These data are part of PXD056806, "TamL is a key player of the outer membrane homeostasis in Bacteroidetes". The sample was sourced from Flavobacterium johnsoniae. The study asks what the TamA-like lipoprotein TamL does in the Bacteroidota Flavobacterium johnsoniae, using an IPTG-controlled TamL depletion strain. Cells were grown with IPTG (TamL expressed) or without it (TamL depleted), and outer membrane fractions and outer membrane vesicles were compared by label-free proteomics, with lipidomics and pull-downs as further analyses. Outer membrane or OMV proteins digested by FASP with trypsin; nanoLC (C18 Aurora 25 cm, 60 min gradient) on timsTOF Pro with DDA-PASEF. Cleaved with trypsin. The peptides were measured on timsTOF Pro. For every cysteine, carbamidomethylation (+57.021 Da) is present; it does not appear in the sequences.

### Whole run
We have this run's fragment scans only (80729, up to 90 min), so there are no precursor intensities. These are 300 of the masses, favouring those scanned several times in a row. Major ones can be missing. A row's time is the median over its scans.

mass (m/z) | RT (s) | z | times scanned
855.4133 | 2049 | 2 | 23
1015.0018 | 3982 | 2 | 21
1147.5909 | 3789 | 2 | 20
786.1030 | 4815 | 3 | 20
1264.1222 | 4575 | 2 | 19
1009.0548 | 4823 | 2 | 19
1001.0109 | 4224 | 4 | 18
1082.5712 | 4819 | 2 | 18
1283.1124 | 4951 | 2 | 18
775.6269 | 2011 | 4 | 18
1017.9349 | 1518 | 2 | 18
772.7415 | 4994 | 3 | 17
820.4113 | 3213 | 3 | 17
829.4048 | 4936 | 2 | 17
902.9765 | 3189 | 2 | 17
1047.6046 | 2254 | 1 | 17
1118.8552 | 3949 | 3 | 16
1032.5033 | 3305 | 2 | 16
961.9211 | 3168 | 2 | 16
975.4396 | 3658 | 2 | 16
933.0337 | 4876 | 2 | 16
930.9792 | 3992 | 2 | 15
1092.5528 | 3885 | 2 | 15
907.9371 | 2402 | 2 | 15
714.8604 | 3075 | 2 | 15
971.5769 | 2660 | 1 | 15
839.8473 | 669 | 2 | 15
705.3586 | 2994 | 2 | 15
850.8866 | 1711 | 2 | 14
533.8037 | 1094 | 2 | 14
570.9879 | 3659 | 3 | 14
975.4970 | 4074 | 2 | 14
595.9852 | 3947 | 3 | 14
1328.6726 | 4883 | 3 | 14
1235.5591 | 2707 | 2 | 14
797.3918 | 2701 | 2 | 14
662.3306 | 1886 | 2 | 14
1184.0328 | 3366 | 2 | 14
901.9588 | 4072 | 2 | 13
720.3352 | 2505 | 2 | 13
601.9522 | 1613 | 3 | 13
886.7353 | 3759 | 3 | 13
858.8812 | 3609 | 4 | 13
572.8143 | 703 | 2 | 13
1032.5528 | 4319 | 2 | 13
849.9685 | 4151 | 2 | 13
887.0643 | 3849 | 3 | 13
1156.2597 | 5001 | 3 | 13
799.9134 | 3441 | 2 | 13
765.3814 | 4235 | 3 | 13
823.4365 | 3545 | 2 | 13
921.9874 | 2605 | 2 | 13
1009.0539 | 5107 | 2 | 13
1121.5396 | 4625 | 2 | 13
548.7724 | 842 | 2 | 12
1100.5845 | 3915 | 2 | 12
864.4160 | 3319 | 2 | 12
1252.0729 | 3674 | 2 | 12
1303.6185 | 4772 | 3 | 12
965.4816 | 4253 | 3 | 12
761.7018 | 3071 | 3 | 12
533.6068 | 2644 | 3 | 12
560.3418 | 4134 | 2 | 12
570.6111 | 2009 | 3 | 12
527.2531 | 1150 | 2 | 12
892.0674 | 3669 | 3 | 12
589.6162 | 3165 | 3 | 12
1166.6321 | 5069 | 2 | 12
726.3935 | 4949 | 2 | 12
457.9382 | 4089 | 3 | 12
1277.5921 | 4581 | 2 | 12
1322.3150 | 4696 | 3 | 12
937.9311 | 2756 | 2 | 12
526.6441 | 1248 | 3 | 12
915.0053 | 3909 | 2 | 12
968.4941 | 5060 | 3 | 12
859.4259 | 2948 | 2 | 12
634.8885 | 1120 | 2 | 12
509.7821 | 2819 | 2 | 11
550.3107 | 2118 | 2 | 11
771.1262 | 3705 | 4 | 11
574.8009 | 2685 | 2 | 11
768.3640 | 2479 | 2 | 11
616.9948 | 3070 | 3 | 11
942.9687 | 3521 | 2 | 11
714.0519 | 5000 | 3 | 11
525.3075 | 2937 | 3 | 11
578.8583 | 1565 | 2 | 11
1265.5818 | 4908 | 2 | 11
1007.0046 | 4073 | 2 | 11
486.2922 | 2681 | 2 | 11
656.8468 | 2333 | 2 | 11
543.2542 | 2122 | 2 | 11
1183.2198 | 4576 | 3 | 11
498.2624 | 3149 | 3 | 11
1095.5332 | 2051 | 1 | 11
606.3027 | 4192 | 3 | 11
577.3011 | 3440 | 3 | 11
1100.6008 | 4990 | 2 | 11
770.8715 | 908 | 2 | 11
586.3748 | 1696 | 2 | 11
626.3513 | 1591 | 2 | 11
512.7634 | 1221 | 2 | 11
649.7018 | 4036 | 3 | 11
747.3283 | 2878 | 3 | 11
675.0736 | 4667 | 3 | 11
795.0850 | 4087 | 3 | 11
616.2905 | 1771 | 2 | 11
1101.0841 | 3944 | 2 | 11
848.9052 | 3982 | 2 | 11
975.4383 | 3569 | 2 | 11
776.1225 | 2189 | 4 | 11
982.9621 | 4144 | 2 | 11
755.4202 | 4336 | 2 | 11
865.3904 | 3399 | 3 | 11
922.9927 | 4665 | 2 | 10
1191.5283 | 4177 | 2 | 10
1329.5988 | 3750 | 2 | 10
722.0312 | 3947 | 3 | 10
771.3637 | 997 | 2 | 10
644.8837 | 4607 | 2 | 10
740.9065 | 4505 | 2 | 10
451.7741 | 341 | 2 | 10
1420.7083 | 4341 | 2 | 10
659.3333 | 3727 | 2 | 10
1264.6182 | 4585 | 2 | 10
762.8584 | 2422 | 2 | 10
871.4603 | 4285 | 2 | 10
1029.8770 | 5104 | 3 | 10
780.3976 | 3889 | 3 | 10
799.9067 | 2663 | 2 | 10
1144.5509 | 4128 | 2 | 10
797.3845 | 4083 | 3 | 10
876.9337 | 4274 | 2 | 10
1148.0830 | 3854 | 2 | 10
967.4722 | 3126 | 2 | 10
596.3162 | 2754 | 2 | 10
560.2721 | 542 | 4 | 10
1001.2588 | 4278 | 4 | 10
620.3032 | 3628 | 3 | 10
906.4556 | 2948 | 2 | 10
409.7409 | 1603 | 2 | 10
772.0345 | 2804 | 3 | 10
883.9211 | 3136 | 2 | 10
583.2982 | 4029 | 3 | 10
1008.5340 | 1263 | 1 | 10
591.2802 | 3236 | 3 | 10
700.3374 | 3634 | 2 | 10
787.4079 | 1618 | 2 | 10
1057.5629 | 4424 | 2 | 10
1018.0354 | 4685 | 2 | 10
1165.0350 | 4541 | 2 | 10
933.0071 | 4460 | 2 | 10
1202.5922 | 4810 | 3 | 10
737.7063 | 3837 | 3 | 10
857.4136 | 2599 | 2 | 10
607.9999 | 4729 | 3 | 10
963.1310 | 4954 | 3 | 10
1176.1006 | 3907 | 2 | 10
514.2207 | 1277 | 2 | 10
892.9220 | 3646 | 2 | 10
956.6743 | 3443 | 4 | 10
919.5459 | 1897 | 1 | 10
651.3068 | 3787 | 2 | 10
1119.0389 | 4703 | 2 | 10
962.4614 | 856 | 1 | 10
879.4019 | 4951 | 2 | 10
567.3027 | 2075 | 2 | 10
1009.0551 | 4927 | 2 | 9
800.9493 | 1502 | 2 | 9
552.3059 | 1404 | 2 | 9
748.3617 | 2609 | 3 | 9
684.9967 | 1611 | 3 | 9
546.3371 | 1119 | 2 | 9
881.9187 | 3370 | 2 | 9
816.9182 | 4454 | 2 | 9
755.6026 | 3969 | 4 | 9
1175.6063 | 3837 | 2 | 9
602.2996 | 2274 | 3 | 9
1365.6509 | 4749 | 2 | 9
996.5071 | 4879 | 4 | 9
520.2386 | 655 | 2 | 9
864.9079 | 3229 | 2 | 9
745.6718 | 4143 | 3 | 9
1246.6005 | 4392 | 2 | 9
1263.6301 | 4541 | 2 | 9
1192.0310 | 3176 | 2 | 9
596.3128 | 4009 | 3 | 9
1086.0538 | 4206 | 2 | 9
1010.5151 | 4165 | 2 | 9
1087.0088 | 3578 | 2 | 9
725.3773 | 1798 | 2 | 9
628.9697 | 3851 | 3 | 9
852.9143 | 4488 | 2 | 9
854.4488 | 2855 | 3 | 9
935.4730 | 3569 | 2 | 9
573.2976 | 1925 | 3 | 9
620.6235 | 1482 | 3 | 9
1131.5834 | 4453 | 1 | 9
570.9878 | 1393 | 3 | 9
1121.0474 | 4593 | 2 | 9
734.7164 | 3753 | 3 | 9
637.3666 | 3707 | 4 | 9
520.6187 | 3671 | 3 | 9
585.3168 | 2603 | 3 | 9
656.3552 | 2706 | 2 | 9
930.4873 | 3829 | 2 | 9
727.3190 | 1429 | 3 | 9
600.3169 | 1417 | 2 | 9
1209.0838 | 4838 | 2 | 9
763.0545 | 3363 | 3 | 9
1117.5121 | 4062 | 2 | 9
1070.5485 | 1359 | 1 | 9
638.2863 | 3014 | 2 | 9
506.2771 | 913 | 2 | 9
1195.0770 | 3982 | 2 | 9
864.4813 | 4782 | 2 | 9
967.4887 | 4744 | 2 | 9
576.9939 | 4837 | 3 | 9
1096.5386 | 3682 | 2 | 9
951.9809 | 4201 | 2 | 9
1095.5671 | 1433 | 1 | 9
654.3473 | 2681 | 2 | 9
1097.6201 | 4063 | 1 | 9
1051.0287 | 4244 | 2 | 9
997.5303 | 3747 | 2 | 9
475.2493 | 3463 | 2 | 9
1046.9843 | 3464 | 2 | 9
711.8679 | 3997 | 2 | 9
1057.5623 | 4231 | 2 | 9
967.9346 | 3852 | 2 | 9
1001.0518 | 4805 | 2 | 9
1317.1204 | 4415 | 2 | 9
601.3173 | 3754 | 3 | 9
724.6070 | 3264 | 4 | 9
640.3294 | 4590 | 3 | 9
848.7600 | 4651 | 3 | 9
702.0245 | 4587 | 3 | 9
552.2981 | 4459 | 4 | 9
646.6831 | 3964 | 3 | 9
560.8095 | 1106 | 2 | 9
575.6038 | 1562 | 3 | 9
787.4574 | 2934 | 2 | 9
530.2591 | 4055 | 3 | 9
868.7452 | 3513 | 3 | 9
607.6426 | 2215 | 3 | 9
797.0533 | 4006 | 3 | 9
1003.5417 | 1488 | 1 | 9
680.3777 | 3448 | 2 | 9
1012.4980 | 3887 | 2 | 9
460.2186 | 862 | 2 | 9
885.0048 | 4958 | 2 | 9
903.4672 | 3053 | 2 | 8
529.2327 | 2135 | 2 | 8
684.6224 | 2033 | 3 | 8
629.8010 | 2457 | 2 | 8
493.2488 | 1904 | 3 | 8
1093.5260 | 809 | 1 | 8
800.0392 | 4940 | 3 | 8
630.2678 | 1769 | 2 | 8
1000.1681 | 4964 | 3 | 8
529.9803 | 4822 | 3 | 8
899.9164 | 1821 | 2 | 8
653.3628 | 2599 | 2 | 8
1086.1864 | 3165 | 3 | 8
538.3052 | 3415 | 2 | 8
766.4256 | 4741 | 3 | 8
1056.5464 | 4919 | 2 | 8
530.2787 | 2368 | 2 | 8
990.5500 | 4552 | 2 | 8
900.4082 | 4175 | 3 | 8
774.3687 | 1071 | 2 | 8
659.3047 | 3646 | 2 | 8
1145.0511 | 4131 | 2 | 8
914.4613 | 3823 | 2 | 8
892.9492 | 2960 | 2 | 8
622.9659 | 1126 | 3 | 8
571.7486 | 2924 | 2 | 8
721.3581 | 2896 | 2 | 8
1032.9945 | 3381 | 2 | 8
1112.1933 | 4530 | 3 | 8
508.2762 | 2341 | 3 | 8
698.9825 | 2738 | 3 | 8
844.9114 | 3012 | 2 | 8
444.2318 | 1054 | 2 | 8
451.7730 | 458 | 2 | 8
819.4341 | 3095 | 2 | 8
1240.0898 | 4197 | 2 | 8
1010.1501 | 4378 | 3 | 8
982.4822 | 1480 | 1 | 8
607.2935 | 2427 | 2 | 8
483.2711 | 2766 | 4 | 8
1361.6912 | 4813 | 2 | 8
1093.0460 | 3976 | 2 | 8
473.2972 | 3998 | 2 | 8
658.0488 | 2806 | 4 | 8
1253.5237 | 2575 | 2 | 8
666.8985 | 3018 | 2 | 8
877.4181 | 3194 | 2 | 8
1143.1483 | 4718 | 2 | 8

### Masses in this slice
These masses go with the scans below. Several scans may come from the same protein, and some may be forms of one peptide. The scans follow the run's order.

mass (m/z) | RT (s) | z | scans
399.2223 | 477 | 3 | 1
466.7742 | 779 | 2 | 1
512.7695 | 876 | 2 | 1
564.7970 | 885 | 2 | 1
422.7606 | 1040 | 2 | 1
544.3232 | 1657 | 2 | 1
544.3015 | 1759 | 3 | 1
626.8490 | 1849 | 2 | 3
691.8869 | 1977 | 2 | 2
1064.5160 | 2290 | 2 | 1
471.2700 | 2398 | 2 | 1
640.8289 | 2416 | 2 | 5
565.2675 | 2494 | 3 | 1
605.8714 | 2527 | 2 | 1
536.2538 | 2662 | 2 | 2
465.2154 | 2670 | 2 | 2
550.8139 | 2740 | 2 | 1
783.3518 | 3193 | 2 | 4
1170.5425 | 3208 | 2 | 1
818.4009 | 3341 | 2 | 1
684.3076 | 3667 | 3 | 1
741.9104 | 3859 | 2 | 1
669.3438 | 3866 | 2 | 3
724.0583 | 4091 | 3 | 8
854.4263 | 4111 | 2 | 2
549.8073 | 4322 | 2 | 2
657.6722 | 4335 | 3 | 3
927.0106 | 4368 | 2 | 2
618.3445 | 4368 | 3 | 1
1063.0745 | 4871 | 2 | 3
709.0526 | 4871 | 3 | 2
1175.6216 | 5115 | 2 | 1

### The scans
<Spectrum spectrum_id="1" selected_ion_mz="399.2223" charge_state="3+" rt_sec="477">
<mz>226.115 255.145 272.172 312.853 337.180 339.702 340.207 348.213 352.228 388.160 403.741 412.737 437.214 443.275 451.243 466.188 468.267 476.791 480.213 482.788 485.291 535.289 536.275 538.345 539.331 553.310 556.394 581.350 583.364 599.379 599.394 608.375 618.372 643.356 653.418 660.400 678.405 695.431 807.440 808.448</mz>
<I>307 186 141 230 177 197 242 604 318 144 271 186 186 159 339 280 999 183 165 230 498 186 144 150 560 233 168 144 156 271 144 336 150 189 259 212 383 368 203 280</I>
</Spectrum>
What each peak is: 272.17 (y2) | 485.29 (y4) | 695.43 (y6) | 348.21 (y6(2+)) | 412.74 (y7(2+)) | 476.79 (y8(2+)) | 255.15 (y2-NH3) | 468.27 (y4-NH3) | 581.35 (y5-NH3) | 678.41 (y6-NH3) | 339.70 (y6-NH3(2+)) | 807.44 (y7-NH3) | 403.74 (y7-H2O(2+))
Plausible peptides:
1. ENKEPIGRPR - near certain, 99%
Source protein: Citrate synthase (SAMN05444388_103357, A0A1M5L6G4)

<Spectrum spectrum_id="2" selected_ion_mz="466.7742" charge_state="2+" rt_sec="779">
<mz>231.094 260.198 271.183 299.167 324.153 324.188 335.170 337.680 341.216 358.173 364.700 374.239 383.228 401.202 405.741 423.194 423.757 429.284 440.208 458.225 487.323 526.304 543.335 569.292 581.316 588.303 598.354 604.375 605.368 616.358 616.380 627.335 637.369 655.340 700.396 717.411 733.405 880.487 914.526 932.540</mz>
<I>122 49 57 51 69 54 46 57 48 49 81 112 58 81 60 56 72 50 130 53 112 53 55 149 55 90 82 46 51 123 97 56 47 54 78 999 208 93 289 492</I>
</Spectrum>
What each peak is: 260.20 (y2) | 374.24 (y3) | 487.32 (y4) | 616.36 (y5) | 717.41 (y6) | 598.35 (y5-H2O) | 299.17 (b3-H2O) | 655.34 (b6-H2O) | 932.54 (parent) | 341.22 (internal LNL) | 458.23 (internal TELN)
Plausible peptides:
1. SKTELNLK - near certain, 99%
Source protein: Putative auto-transporter adhesin head GIN domain-containing protein (Fjoh_0198, A5FNI5)

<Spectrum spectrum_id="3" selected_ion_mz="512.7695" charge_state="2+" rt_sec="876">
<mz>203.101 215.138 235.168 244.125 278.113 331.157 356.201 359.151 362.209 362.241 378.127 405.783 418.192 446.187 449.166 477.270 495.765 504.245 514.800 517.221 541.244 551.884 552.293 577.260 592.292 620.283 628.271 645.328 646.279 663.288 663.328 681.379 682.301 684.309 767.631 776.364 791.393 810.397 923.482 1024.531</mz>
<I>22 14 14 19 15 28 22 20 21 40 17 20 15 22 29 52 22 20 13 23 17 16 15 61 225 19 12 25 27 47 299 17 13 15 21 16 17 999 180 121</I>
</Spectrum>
What each peak is: 362.24 (y3) | 477.27 (y4) | 592.29 (y5) | 663.33 (y6) | 810.40 (y7) | 923.48 (y8) | 215.14 (b2) | 362.21 (b3) | 663.29 (b6) | 791.39 (b7) | 645.33 (y6-H2O) | 1024.53 (parent) | 446.19 (internal DDKS) | 449.17 (internal FADD)
Plausible peptides:
1. TLFADDKSK - near certain, 99%
Source protein: Putative auto-transporter adhesin head GIN domain-containing protein (Fjoh_0198, A5FNI5)

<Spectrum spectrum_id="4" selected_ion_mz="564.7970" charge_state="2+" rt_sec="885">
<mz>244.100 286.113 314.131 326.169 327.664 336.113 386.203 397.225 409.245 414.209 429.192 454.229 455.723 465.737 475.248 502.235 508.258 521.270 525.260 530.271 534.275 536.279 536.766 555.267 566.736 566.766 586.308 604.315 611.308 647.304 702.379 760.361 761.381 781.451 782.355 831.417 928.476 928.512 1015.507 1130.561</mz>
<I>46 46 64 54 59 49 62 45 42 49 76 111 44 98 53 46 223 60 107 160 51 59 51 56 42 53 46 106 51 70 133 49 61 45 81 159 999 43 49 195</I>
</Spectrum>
What each peak is: 475.25 (y4) | 702.38 (y6) | 831.42 (y7) | 928.48 (y8) | 1015.51 (y9) | 508.26 (y9(2+)) | 386.20 (y3-H2O) | 326.17 (internal PEV) | 454.23 (internal PEVQ)
Plausible peptides:
1. ISPEVQAQEK - near certain, 99%
Source protein: Candidate pectin or pectate lyase Polysaccharide lyase family 1 (Fjoh_4093, A5FCG8)

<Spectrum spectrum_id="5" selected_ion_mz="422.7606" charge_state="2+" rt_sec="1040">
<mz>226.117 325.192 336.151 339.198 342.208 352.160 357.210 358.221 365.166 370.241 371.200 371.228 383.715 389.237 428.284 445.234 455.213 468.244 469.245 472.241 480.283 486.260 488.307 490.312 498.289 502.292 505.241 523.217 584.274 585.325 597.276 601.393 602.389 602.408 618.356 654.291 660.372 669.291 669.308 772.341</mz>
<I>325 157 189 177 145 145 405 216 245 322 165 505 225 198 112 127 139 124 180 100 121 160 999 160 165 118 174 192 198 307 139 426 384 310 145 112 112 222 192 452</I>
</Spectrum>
What each peak is: -
Plausible peptides: unknown

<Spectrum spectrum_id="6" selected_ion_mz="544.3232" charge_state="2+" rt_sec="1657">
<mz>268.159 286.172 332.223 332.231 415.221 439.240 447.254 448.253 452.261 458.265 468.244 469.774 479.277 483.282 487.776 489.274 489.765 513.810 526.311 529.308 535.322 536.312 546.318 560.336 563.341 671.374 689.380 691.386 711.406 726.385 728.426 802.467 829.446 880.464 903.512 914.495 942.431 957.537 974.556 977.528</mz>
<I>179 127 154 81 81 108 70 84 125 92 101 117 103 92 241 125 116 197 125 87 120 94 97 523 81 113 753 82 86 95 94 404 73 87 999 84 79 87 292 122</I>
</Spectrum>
What each peak is: 332.23 (y3) | 447.25 (y4) | 560.34 (y5) | 689.38 (y6) | 802.47 (y7) | 903.51 (y8) | 452.26 (y8(2+)) | 974.56 (y9) | 487.78 (y9(2+)) | 286.17 (b3) | 671.37 (y6-H2O) | 957.54 (y9-NH3) | 535.32 (parent-H2O(2+))
Plausible peptides:
1. IATLEIDGKK - near certain, 99%
Source protein: Citrate synthase (SAMN05444388_103357, A0A1M5L6G4)

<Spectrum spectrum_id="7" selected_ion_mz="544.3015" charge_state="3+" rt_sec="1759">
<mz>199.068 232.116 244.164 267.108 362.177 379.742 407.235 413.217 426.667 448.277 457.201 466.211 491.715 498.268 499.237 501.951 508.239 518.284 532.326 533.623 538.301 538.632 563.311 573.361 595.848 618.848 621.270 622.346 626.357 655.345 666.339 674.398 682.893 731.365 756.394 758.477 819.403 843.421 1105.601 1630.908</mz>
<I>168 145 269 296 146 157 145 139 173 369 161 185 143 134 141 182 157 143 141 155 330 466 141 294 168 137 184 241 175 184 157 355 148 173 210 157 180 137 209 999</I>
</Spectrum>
What each peak is: 573.36 (y5) | 758.48 (y7) | 379.74 (y7(2+)) | 626.36 (y11(2+)) | 682.89 (y12(2+)) | 267.11 (b2) | 538.30 (parent-H2O(3+)) | 538.63 (parent-H2O(3+) M+1)
Plausible peptides:
1. EHLLQDHGKLEAIK - very likely, 90%
Source protein: MoxR-like ATPase (SAMN05444388_10633, A0A1M7C4N3)

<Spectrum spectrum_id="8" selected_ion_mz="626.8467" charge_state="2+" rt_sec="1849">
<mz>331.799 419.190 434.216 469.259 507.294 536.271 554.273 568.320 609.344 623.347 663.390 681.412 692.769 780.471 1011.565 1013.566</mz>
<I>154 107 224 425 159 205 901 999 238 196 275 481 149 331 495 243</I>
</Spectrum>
What each peak is: 469.26 (y4) | 568.32 (y5) | 681.41 (y6) | 780.47 (y7) | 554.27 (b5-H2O)
Plausible peptides:
1. EIETVIVGQHK - toss-up, 45%
2. ELETVIVGQHK - toss-up, 45%
The I/L forms fit the peaks equally well.
Source protein: MoxR-like ATPase (SAMN05444388_10633, A0A1M7C4N3)

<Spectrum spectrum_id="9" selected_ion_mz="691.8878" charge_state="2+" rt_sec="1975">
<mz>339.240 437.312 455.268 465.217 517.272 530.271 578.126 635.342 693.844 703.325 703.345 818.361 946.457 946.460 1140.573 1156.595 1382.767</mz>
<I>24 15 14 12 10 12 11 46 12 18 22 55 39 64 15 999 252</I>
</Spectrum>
What each peak is: -
Plausible peptides: no reliable match

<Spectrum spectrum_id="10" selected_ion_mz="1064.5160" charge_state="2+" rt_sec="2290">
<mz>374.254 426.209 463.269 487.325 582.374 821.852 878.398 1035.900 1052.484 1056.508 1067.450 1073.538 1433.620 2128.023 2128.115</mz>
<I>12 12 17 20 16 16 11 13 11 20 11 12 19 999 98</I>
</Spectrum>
What each peak is: 1052.48 (y9) | 1433.62 (y12) | 487.33 (b4) | 2128.02 (parent)
Plausible peptides:
1. LFILHADHEQNCSTSTVR - toss-up, 60%
Source protein: Citrate synthase (SAMN05444388_103357, A0A1M5L6G4), if the peptide is right

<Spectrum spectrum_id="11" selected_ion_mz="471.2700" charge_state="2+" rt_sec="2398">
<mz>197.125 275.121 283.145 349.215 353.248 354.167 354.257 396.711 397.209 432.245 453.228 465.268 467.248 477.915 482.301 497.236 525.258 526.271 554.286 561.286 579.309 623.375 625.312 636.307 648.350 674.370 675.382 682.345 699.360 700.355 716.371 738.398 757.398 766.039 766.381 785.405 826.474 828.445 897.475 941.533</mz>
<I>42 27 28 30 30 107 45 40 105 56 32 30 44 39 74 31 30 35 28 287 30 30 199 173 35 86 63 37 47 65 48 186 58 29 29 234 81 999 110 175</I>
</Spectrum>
What each peak is: 432.25 (y4) | 561.29 (y5) | 674.37 (y6) | 757.40 (y7) | 828.45 (y8) | 623.38 (b6) | 738.40 (b7) | 941.53 (parent) | 397.21 (internal AT(-h2o)LE)
Plausible peptides:
1. IAT(-h2o)LEIDGK - very likely, 90%
Source protein: Citrate synthase (SAMN05444388_103357, A0A1M5L6G4)

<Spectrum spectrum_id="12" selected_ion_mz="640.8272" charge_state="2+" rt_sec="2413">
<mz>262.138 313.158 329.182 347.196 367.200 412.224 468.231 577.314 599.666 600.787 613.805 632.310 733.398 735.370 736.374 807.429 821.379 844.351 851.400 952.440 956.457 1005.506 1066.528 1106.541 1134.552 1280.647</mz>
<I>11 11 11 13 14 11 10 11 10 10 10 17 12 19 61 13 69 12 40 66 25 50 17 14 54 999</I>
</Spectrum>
What each peak is: 347.20 (y3) | 577.31 (b5) | 821.38 (b7) | 1005.51 (b9) | 1134.55 (b10) | 329.18 (y3-H2O) | 1106.54 (y10-H2O)
Plausible peptides:
1. RGYSIEDLAEK - near certain, 99%
Source protein: Citrate synthase (SAMN05444388_103357, A0A1M5L6G4)

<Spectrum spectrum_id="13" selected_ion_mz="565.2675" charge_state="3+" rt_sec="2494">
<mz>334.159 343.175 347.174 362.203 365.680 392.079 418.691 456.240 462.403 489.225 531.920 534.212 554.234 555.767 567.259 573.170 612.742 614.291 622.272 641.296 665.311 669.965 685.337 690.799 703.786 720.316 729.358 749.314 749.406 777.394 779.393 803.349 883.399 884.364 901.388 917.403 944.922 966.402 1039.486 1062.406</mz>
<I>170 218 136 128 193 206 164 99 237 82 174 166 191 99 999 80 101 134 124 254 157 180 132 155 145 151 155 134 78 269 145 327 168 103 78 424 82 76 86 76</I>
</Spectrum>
What each peak is: 362.20 (y3) | 803.35 (y6) | 917.40 (y7) | 347.17 (b3) | 567.26 (b5) | 777.39 (b7) | 665.31 (y11-H2O(2+))
Plausible peptides:
1. KSMGYPLNYYDNTK - very likely, 90%
Source protein: Citrate synthase (SAMN05444388_103357, A0A1M5L6G4)

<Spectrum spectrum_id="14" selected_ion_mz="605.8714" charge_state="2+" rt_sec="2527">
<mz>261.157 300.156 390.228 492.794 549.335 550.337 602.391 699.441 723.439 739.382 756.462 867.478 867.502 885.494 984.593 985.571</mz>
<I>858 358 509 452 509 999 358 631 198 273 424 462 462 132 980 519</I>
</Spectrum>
What each peak is: 390.23 (y3) | 602.39 (y5) | 699.44 (y6) | 756.46 (y7) | 885.49 (y8) | 492.79 (y9(2+)) | 549.34 (y10(2+)) | 867.50 (y8-H2O)
Plausible peptides:
1. LLVEGPIVKDK - likely, 70%
2. LLVEGPLVKDK - long shot, 25%
The I/L forms fit the peaks equally well.
Source protein: isocitrate dehydrogenase (NADP(+)) (Fjoh_2180, A5FHV3)

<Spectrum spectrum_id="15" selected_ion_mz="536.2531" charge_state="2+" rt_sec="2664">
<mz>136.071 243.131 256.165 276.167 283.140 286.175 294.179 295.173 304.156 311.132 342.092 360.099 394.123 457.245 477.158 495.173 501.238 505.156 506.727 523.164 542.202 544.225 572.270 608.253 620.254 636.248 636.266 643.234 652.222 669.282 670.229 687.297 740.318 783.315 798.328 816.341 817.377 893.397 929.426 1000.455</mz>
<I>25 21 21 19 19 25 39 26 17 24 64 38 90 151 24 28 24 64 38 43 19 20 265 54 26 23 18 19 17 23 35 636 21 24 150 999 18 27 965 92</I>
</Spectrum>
What each peak is: 294.18 (y2) | 457.25 (y3) | 572.27 (y4) | 687.30 (y5) | 816.34 (y6) | 929.43 (y7) | 1000.46 (y8) | 256.17 (b3) | 669.28 (y5-H2O) | 798.33 (y6-H2O) | 394.12 (internal DDY) | 523.16 (internal EDDY)
Plausible peptides:
1. AALEDDYFK - near certain, 99%
Source protein: Citrate synthase (SAMN05444388_103357, A0A1M5L6G4)

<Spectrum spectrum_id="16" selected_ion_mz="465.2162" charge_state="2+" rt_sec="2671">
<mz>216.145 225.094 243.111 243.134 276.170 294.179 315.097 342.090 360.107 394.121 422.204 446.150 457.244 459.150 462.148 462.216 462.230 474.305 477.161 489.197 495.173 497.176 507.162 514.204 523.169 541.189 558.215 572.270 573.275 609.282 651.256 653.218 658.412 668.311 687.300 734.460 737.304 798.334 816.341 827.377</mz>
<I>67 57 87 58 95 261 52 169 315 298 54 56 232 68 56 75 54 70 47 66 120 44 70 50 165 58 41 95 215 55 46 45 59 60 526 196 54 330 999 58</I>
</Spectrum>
Compared with scan 15, the neutral mass is about 142.07 Da lighter. Shared peaks include that scan's y2, y3, y4, y5 and y6.
What each peak is: 294.18 (y2) | 457.24 (y3) | 572.27 (y4) | 687.30 (y5) | 816.34 (y6) | 243.13 (b2) | 276.17 (y2-H2O) | 798.33 (y6-H2O) | 342.09 (internal EDD-H2O) | 360.11 (internal EDD) | 394.12 (internal DDY) | 523.17 (internal EDDY) | 541.19 (internal DDYF)
Plausible peptides:
1. LEDDYFK - near certain, 99%
Source protein: Citrate synthase (SAMN05444388_103357, A0A1M5L6G4)

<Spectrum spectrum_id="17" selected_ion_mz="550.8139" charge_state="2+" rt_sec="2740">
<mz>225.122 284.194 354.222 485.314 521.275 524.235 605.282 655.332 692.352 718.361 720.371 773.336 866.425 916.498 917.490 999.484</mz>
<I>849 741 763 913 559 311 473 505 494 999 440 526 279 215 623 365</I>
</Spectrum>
What each peak is: 605.28 (y5) | 718.36 (y6) | 916.50 (y8) | 284.19 (b3)
Plausible peptides:
1. ALVVIEEEAK - very likely, 90%
Source protein: Candidate pectin or pectate lyase Polysaccharide lyase family 1 (Fjoh_4093, A5FCG8)

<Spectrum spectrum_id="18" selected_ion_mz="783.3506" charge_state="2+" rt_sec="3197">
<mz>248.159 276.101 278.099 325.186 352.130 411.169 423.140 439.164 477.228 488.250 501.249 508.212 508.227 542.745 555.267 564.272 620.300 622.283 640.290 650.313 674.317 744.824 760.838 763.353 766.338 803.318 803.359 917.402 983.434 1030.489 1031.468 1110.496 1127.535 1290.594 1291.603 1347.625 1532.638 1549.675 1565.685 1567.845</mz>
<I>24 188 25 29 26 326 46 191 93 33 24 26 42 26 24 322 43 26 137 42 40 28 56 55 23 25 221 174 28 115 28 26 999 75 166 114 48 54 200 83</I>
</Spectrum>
Against scan 13, the neutral mass is about 128.09 Da lighter. Shared peaks include that scan's y6 and y7. Moved by the same mass: scan 13's b5 to 439.16 (b4 here).
What each peak is: 248.16 (y2) | 477.23 (y4) | 640.29 (y5) | 803.36 (y6) | 917.40 (y7) | 1030.49 (y8) | 1127.54 (y9) | 564.27 (y9(2+)) | 1290.59 (y10) | 1347.63 (y11) | 674.32 (y11(2+)) | 276.10 (b3) | 439.16 (b4) | 763.35 (b7) | 622.28 (y5-H2O) | 1110.50 (y9-NH3) | 555.27 (y9-H2O(2+)) | 411.17 (a4) | 1565.69 (parent) | 325.19 (internal PLN) | 352.13 (internal MGY) | 488.25 (internal YPLN) | 766.34 (internal PLNYYD)
Plausible peptides:
1. SMGYPLNYYDNTK - near certain, 99%
Source protein: Citrate synthase (SAMN05444388_103357, A0A1M5L6G4)

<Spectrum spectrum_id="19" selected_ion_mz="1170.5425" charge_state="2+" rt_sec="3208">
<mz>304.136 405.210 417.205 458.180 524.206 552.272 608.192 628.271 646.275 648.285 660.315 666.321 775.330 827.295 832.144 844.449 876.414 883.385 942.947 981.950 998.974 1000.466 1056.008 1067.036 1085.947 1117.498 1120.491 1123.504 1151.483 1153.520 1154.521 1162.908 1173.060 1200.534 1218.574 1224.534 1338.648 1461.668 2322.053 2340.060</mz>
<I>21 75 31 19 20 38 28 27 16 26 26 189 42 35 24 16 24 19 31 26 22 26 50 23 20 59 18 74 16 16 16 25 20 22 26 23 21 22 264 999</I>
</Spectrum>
What each peak is: 405.21 (y3) | 552.27 (y4) | 666.32 (y5) | 998.97 (y17(2+)) | 458.18 (b4) | 646.28 (b6) | 1117.50 (b10) | 660.32 (y11-NH3(2+)) | 1200.53 (b11-H2O) | 2340.06 (parent)
Plausible peptides:
1. DDINTSQTEITNENVNFETR - very likely, 90%
Source protein: MoxR-like ATPase (SAMN05444388_10633, A0A1M7C4N3)

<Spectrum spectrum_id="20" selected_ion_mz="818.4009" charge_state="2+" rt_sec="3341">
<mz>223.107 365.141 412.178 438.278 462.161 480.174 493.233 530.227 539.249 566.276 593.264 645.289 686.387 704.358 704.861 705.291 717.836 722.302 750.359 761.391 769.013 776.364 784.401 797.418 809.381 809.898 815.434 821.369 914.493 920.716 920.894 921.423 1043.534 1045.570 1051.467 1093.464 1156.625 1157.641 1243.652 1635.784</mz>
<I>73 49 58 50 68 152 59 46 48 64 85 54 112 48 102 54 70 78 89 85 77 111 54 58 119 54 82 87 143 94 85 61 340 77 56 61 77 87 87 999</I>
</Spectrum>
What each peak is: 438.28 (y3) | 686.39 (y5) | 815.43 (y6) | 914.49 (y7) | 1043.53 (y8) | 1156.63 (y9) | 1243.65 (y10) | 761.39 (y12(2+)) | 480.17 (b5) | 593.26 (b6) | 722.30 (b7) | 821.37 (b8) | 1051.47 (b10) | 797.42 (y6-H2O) | 462.16 (b5-H2O) | 809.38 (parent-H2O(2+)) | 809.90 (parent-NH3(2+)) | 493.23 (internal YSLE)
Plausible peptides:
1. GGDYSLEVETFYKK - near certain, 99%
Source protein: isocitrate dehydrogenase (NADP(+)) (Fjoh_2180, A5FHV3)

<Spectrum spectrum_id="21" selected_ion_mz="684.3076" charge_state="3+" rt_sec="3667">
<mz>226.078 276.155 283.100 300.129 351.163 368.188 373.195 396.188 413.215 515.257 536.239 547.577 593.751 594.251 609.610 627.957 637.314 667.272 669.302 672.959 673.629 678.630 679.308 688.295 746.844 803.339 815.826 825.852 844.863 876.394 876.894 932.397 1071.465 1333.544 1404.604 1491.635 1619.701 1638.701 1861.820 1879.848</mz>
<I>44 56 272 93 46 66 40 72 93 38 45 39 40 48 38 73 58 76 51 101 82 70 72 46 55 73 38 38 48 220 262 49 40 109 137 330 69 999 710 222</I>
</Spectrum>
What each peak is: 637.31 (y5) | 1071.47 (y8) | 536.24 (y8(2+)) | 593.75 (y9(2+)) | 1333.54 (y10) | 1404.60 (y11) | 1491.64 (y12) | 1638.70 (y13) | 876.39 (y14(2+)) | 1879.85 (y15) | 300.13 (b3) | 413.22 (b4) | 1861.82 (y15-H2O) | 283.10 (b3-NH3) | 396.19 (b4-NH3) | 678.63 (parent-NH3(3+)) | 594.25 (y9(2+) M+1) | 876.89 (y14(2+) M+1)
Plausible peptides:
1. GNQIFSAFDHCHFDEVK - near certain, 99%
Source protein: Uracil-DNA glycosylase (ung, A5FFT1)

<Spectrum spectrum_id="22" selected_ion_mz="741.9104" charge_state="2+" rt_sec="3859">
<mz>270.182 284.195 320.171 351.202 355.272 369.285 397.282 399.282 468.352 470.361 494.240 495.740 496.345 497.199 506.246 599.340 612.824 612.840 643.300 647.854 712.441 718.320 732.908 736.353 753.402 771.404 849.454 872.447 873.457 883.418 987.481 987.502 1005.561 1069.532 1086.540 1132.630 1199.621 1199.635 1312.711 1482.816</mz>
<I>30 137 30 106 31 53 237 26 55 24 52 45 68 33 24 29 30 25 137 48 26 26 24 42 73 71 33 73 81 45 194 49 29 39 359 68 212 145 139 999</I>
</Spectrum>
What each peak is: 351.20 (y3) | 643.30 (y5) | 771.40 (y6) | 872.45 (y7) | 987.48 (y8) | 494.24 (y8(2+)) | 1086.54 (y9) | 1199.64 (y10) | 1312.71 (y11) | 284.20 (b3) | 397.28 (b4) | 496.35 (b5) | 1132.63 (b10) | 753.40 (y6-H2O) | 1069.53 (y9-NH3) | 647.85 (y11-H2O(2+)) | 369.29 (a4) | 468.35 (a5) | 732.91 (parent-H2O(2+)) | 1482.82 (parent) | 497.20 (internal YEFG) | 873.46 (y7 M+1)
Plausible peptides:
1. GLILVDTKYEFGK - near certain, 99%
Source protein: Phosphoribosylaminoimidazole-succinocarboxamide synthase (purC, A5FGB9)

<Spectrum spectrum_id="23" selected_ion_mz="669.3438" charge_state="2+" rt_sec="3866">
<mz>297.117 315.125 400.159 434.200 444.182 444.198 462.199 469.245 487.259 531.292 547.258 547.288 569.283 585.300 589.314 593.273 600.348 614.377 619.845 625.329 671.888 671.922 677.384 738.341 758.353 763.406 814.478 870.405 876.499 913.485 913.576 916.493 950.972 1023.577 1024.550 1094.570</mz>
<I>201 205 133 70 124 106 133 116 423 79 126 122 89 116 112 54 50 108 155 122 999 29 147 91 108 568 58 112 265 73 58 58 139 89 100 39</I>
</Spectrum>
What each peak is: 487.26 (y5) | 600.35 (y6) | 763.41 (y7) | 876.50 (y8) | 1023.58 (y9) | 315.13 (b3) | 462.20 (b4) | 738.34 (b6) | 469.25 (y5-H2O) | 297.12 (b3-H2O) | 444.18 (b4-H2O) | 434.20 (a4)
Plausible peptides:
1. ENAFLYLGASPR - very likely, 90%
Source protein: MoxR-like ATPase (SAMN05444388_10633, A0A1M7C4N3)

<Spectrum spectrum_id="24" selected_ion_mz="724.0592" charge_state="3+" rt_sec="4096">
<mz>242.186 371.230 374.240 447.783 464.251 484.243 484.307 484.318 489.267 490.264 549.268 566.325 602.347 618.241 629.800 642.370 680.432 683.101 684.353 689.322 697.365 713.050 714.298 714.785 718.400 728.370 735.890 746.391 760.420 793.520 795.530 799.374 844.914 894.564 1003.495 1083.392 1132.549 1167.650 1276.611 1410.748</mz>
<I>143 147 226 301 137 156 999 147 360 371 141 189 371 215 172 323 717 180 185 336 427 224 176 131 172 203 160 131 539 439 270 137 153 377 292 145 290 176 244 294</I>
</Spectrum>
What each peak is: 374.24 (y3) | 489.27 (y4) | 602.35 (y5) | 760.42 (y7) | 1003.50 (y9) | 1132.55 (y10) | 1276.61 (y12) | 689.32 (y13(2+)) | 242.19 (b2) | 371.23 (b3) | 484.32 (b4) | 680.43 (b6) | 793.52 (b7) | 894.56 (b8) | 447.78 (b8(2+)) | 1167.65 (b11) | 1410.75 (b13) | 629.80 (y12-H2O(2+)) | 697.37 (b13-NH3(2+))
Plausible peptides:
1. KIELPVITGSENESAIDINK - near certain, 99%
Source protein: Citrate synthase (SAMN05444388_103357, A0A1M5L6G4)

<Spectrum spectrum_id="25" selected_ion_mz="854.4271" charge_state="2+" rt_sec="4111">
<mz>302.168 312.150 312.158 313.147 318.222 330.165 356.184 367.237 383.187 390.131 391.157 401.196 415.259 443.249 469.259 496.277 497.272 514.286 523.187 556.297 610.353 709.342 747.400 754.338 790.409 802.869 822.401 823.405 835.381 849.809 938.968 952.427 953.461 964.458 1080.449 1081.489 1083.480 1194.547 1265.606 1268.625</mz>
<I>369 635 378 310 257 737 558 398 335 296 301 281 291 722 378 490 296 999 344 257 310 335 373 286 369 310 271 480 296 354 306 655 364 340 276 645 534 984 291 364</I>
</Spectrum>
What each peak is: 709.34 (y6) | 823.41 (y7) | 952.43 (y8) | 1081.49 (y9) | 1194.55 (y10) | 1265.61 (y11) | 330.17 (b3) | 443.25 (b4) | 514.29 (b5) | 312.16 (b3-H2O) | 496.28 (b5-H2O) | 302.17 (a3)
Plausible peptides:
1. ESILALEENYDNGLK - near certain, 99%
Source protein: RagB/SusD domain protein (Fjoh_4672, A5FAV5)

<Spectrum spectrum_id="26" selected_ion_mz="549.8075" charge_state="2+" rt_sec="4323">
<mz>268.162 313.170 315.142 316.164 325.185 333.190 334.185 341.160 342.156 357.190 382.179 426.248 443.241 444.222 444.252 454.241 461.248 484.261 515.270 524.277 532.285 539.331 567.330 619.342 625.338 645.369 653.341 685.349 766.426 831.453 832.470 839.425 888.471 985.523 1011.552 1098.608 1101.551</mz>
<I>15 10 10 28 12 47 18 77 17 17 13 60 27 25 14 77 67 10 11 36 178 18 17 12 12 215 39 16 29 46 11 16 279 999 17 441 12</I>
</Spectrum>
What each peak is: 333.19 (y2) | 461.25 (y3) | 532.29 (y4) | 645.37 (y5) | 831.45 (y6) | 888.47 (y7) | 985.52 (y8) | 268.16 (b3) | 454.24 (b4) | 567.33 (b5) | 766.43 (b7) | 316.16 (y2-NH3) | 443.24 (y3-H2O) | 444.22 (y3-NH3) | 426.25 (a4) | 539.33 (a5) | 1098.61 (parent) | 315.14 (internal QW) | 341.16 (internal PGW) | 357.19 (internal GWI) | 653.34 (internal PGWIAQ)
Plausible peptides:
1. LPGWIAQWK - near certain, 99%
Source protein: Citrate synthase (SAMN05444388_103357, A0A1M5L6G4)

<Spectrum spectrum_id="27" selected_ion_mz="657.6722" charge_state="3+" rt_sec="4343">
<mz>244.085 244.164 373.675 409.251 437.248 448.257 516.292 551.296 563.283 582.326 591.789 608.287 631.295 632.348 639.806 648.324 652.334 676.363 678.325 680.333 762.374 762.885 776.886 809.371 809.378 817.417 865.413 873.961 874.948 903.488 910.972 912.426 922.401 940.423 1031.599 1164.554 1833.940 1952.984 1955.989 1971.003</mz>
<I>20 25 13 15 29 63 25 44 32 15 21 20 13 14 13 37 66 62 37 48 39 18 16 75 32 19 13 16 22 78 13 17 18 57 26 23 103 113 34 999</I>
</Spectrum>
What each peak is: 244.16 (y2) | 448.26 (y4) | 563.28 (y5) | 676.36 (y6) | 903.49 (y8) | 1031.60 (y9) | 516.29 (y9(2+)) | 817.42 (y14(2+)) | 873.96 (y15(2+)) | 1833.94 (y16) | 437.25 (b4) | 551.30 (b5) | 680.33 (b6) | 809.38 (b7) | 940.42 (b8) | 591.79 (b10(2+)) | 648.32 (b11(2+)) | 762.37 (b13(2+)) | 922.40 (b8-H2O) | 1164.55 (b10-H2O) | 639.81 (b11-NH3(2+)) | 912.43 (a8) | 1971.00 (parent)
Plausible peptides:
1. HSLVNEEMKNIIDGFPK - near certain, 99%
Source protein: Citrate synthase (SAMN05444388_103357, A0A1M5L6G4)

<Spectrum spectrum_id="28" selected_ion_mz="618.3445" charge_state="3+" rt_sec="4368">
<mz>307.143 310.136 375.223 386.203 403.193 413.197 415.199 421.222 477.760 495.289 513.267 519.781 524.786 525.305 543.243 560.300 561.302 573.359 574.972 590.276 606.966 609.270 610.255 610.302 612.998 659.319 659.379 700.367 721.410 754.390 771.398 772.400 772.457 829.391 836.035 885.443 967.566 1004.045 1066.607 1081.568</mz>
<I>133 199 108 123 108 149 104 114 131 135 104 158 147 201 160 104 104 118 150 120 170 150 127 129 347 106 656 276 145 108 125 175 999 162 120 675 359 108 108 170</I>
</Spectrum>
What each peak is: 375.22 (y3) | 560.30 (y5) | 659.38 (y6) | 772.46 (y7) | 700.37 (b7) | 771.40 (b8) | 885.44 (b9) | 1081.57 (b11)
Plausible peptides:
1. LPTGPYAANPVIVNALDK - very likely, 90%
Source protein: Citrate synthase (SAMN05444388_103357, A0A1M5L6G4)

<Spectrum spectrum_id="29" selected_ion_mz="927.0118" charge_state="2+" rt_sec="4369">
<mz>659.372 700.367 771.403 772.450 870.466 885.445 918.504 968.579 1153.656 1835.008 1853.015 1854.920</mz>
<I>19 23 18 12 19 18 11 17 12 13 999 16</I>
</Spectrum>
The same neutral mass as scan 28, at another charge and at about the same time. Shared peaks include that scan's b7, b8, b9, y6 and y7.
What each peak is: 659.37 (y6) | 772.45 (y7) | 968.58 (y9) | 1153.66 (y11) | 870.47 (y17(2+)) | 700.37 (b7) | 771.40 (b8) | 885.45 (b9) | 918.50 (parent-NH3(2+)) | 1853.02 (parent)
Plausible peptides:
1. LPTGPYAANPVIVNALDK - very likely, 90%
Source protein: Citrate synthase (SAMN05444388_103357, A0A1M5L6G4)

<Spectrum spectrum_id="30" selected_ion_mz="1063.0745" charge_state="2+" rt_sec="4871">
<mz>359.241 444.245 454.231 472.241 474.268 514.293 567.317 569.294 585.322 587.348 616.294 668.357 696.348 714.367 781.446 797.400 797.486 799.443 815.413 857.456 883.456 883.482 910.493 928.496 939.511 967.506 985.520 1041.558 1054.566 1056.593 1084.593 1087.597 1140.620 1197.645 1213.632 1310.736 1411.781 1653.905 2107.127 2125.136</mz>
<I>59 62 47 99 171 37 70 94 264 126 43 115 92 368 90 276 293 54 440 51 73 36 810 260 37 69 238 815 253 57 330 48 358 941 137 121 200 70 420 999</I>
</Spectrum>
What each peak is: 359.24 (y3) | 474.27 (y4) | 587.35 (y5) | 797.49 (y7) | 1041.56 (y9) | 1140.62 (y10) | 1197.65 (y11) | 1310.74 (y12) | 1411.78 (y13) | 1653.91 (y15) | 472.24 (b5) | 585.32 (b6) | 714.37 (b7) | 815.41 (b8) | 928.50 (b9) | 985.52 (b10) | 1084.59 (b11) | 1213.63 (b12) | 454.23 (b5-H2O) | 567.32 (b6-H2O) | 696.35 (b7-H2O) | 797.40 (b8-H2O) | 910.49 (b9-H2O) | 967.51 (b10-H2O) | 444.25 (a5) | 1056.59 (a11) | 1054.57 (parent-NH3(2+)) | 2125.14 (parent)
Plausible peptides:
1. AATEVLETLGVEDPILDIAR - near certain, 99%
Source protein: Citrate synthase (SAMN05444388_103357, A0A1M5L6G4)

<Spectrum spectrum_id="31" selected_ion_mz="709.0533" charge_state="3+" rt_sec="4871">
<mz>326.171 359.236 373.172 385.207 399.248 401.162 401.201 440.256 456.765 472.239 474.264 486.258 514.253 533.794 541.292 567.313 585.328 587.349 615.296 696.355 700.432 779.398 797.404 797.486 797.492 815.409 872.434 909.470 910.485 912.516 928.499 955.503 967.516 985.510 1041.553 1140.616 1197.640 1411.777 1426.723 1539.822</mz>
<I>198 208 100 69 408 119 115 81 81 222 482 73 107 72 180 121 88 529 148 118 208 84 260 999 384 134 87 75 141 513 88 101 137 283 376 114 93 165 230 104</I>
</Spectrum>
The same neutral mass as scan 30, at another charge and at about the same time. Shared peaks include scan 30's y3, y4, y5, y7, y9, y10, y11 and y13.
What each peak is: 359.24 (y3) | 474.26 (y4) | 587.35 (y5) | 700.43 (y6) | 797.49 (y7) | 399.25 (y7(2+)) | 912.52 (y8) | 456.77 (y8(2+)) | 1041.55 (y9) | 1140.62 (y10) | 1197.64 (y11) | 1411.78 (y13) | 373.17 (b4) | 472.24 (b5) | 585.33 (b6) | 815.41 (b8) | 928.50 (b9) | 985.51 (b10) | 567.31 (b6-H2O) | 696.36 (b7-H2O) | 797.40 (b8-H2O) | 910.49 (b9-H2O) | 967.52 (b10-H2O) | 326.17 (internal DPI) | 401.16 (internal GVED) | 401.20 (internal ATEV)
Plausible peptides:
1. AATEVLETLGVEDPILDIAR - near certain, 99%
Source protein: Citrate synthase (SAMN05444388_103357, A0A1M5L6G4)

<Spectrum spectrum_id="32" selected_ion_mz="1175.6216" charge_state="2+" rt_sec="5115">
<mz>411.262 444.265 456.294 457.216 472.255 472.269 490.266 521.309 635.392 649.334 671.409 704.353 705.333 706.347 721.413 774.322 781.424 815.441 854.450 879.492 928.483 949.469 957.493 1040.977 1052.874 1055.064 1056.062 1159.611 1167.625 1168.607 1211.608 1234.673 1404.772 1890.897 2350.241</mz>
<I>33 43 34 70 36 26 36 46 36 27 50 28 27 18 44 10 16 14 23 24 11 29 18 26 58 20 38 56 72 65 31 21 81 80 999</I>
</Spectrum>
What each peak is: 521.31 (y4) | 879.49 (y8) | 1404.77 (y13) | 490.27 (b4) | 472.26 (b4-H2O) | 2350.24 (parent)
Plausible peptides:
1. IQFTPDLMPSDILGTSIFNLK - very likely, 90%
Source protein: MoxR-like ATPase (SAMN05444388_10633, A0A1M7C4N3)

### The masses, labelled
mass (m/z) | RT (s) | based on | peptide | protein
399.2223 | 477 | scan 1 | ENKEPIGRPR | Citrate synthase (A0A1M5L6G4)
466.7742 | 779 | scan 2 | SKTELNLK | Putative auto-transporter adhesin head GIN domain-containing protein (A5FNI5)
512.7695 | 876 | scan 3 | TLFADDKSK | Putative auto-transporter adhesin head GIN domain-containing protein (A5FNI5)
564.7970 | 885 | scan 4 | ISPEVQAQEK | Candidate pectin or pectate lyase Polysaccharide lyase family 1 (A5FCG8)
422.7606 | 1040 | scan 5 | unlabelled | -
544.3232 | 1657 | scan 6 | IATLEIDGKK | Citrate synthase (A0A1M5L6G4)
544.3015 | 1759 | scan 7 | EHLLQDHGKLEAIK | MoxR-like ATPase (A0A1M7C4N3)
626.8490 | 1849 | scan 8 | EIETVIVGQHK (I or L uncertain) | MoxR-like ATPase (A0A1M7C4N3)
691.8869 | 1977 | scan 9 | unlabelled | -
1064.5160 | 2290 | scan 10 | LFILHADHEQNCSTSTVR (uncertain) | Citrate synthase (A0A1M5L6G4), if the peptide is right
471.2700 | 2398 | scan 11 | IAT(-h2o)LEIDGK | Citrate synthase (A0A1M5L6G4)
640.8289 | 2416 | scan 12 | RGYSIEDLAEK | Citrate synthase (A0A1M5L6G4)
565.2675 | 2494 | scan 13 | KSMGYPLNYYDNTK | Citrate synthase (A0A1M5L6G4)
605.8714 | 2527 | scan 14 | LLVEGPIVKDK (I or L uncertain) | isocitrate dehydrogenase (NADP(+)) (A5FHV3)
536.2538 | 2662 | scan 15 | AALEDDYFK | Citrate synthase (A0A1M5L6G4)
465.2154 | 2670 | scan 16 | LEDDYFK | Citrate synthase (A0A1M5L6G4)
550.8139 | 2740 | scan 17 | ALVVIEEEAK | Candidate pectin or pectate lyase Polysaccharide lyase family 1 (A5FCG8)
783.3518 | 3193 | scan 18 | SMGYPLNYYDNTK | Citrate synthase (A0A1M5L6G4)
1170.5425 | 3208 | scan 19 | DDINTSQTEITNENVNFETR | MoxR-like ATPase (A0A1M7C4N3)
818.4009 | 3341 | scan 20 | GGDYSLEVETFYKK | isocitrate dehydrogenase (NADP(+)) (A5FHV3)
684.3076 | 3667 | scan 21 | GNQIFSAFDHCHFDEVK | ung
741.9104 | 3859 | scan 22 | GLILVDTKYEFGK | purC
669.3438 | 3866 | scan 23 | ENAFLYLGASPR | MoxR-like ATPase (A0A1M7C4N3)
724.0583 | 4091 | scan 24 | KIELPVITGSENESAIDINK | Citrate synthase (A0A1M5L6G4)
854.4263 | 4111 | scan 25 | ESILALEENYDNGLK | RagB/SusD domain protein (A5FAV5)
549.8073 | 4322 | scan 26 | LPGWIAQWK | Citrate synthase (A0A1M5L6G4)
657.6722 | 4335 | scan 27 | HSLVNEEMKNIIDGFPK | Citrate synthase (A0A1M5L6G4)
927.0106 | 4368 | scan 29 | LPTGPYAANPVIVNALDK | Citrate synthase (A0A1M5L6G4)
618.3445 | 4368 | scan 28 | LPTGPYAANPVIVNALDK | Citrate synthase (A0A1M5L6G4)
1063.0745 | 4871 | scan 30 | AATEVLETLGVEDPILDIAR | Citrate synthase (A0A1M5L6G4)
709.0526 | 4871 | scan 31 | AATEVLETLGVEDPILDIAR | Citrate synthase (A0A1M5L6G4)
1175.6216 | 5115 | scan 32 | IQFTPDLMPSDILGTSIFNLK | MoxR-like ATPase (A0A1M7C4N3)

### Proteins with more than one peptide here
- Scans 1, 6, 11, 12, 13, 15, 16, 18, 24, 26, 27, 28, 29, 30 and 31: 13 peptides of Citrate synthase (SAMN05444388_103357, A0A1M5L6G4). These scans cover residues 4-32, 69-79, 110-126, 178-191, 204-221, 322-341, 346-354, 389-397 and 401-410 of its 425 residues. Scan 10 may belong here too.
- Scans 2 and 3: 2 peptides of Putative auto-transporter adhesin head GIN domain-containing protein (Fjoh_0198, A5FNI5). These scans cover residues 162-176 of its 290 residues.
- Scans 4 and 17: 2 peptides of Candidate pectin or pectate lyase Polysaccharide lyase family 1 (Fjoh_4093, A5FCG8). These scans cover residues 27-36 and 53-62 of its 570 residues.
- Scans 7, 8, 19, 23 and 32: 5 peptides of MoxR-like ATPase (SAMN05444388_10633, A0A1M7C4N3). These scans cover residues 2-21, 37-47, 90-110, 210-223 and 260-271 of its 337 residues.
- Scans 14 and 20: 2 peptides of isocitrate dehydrogenase (NADP(+)) (Fjoh_2180, A5FHV3). These scans cover residues 251-261 and 571-584 of its 793 residues.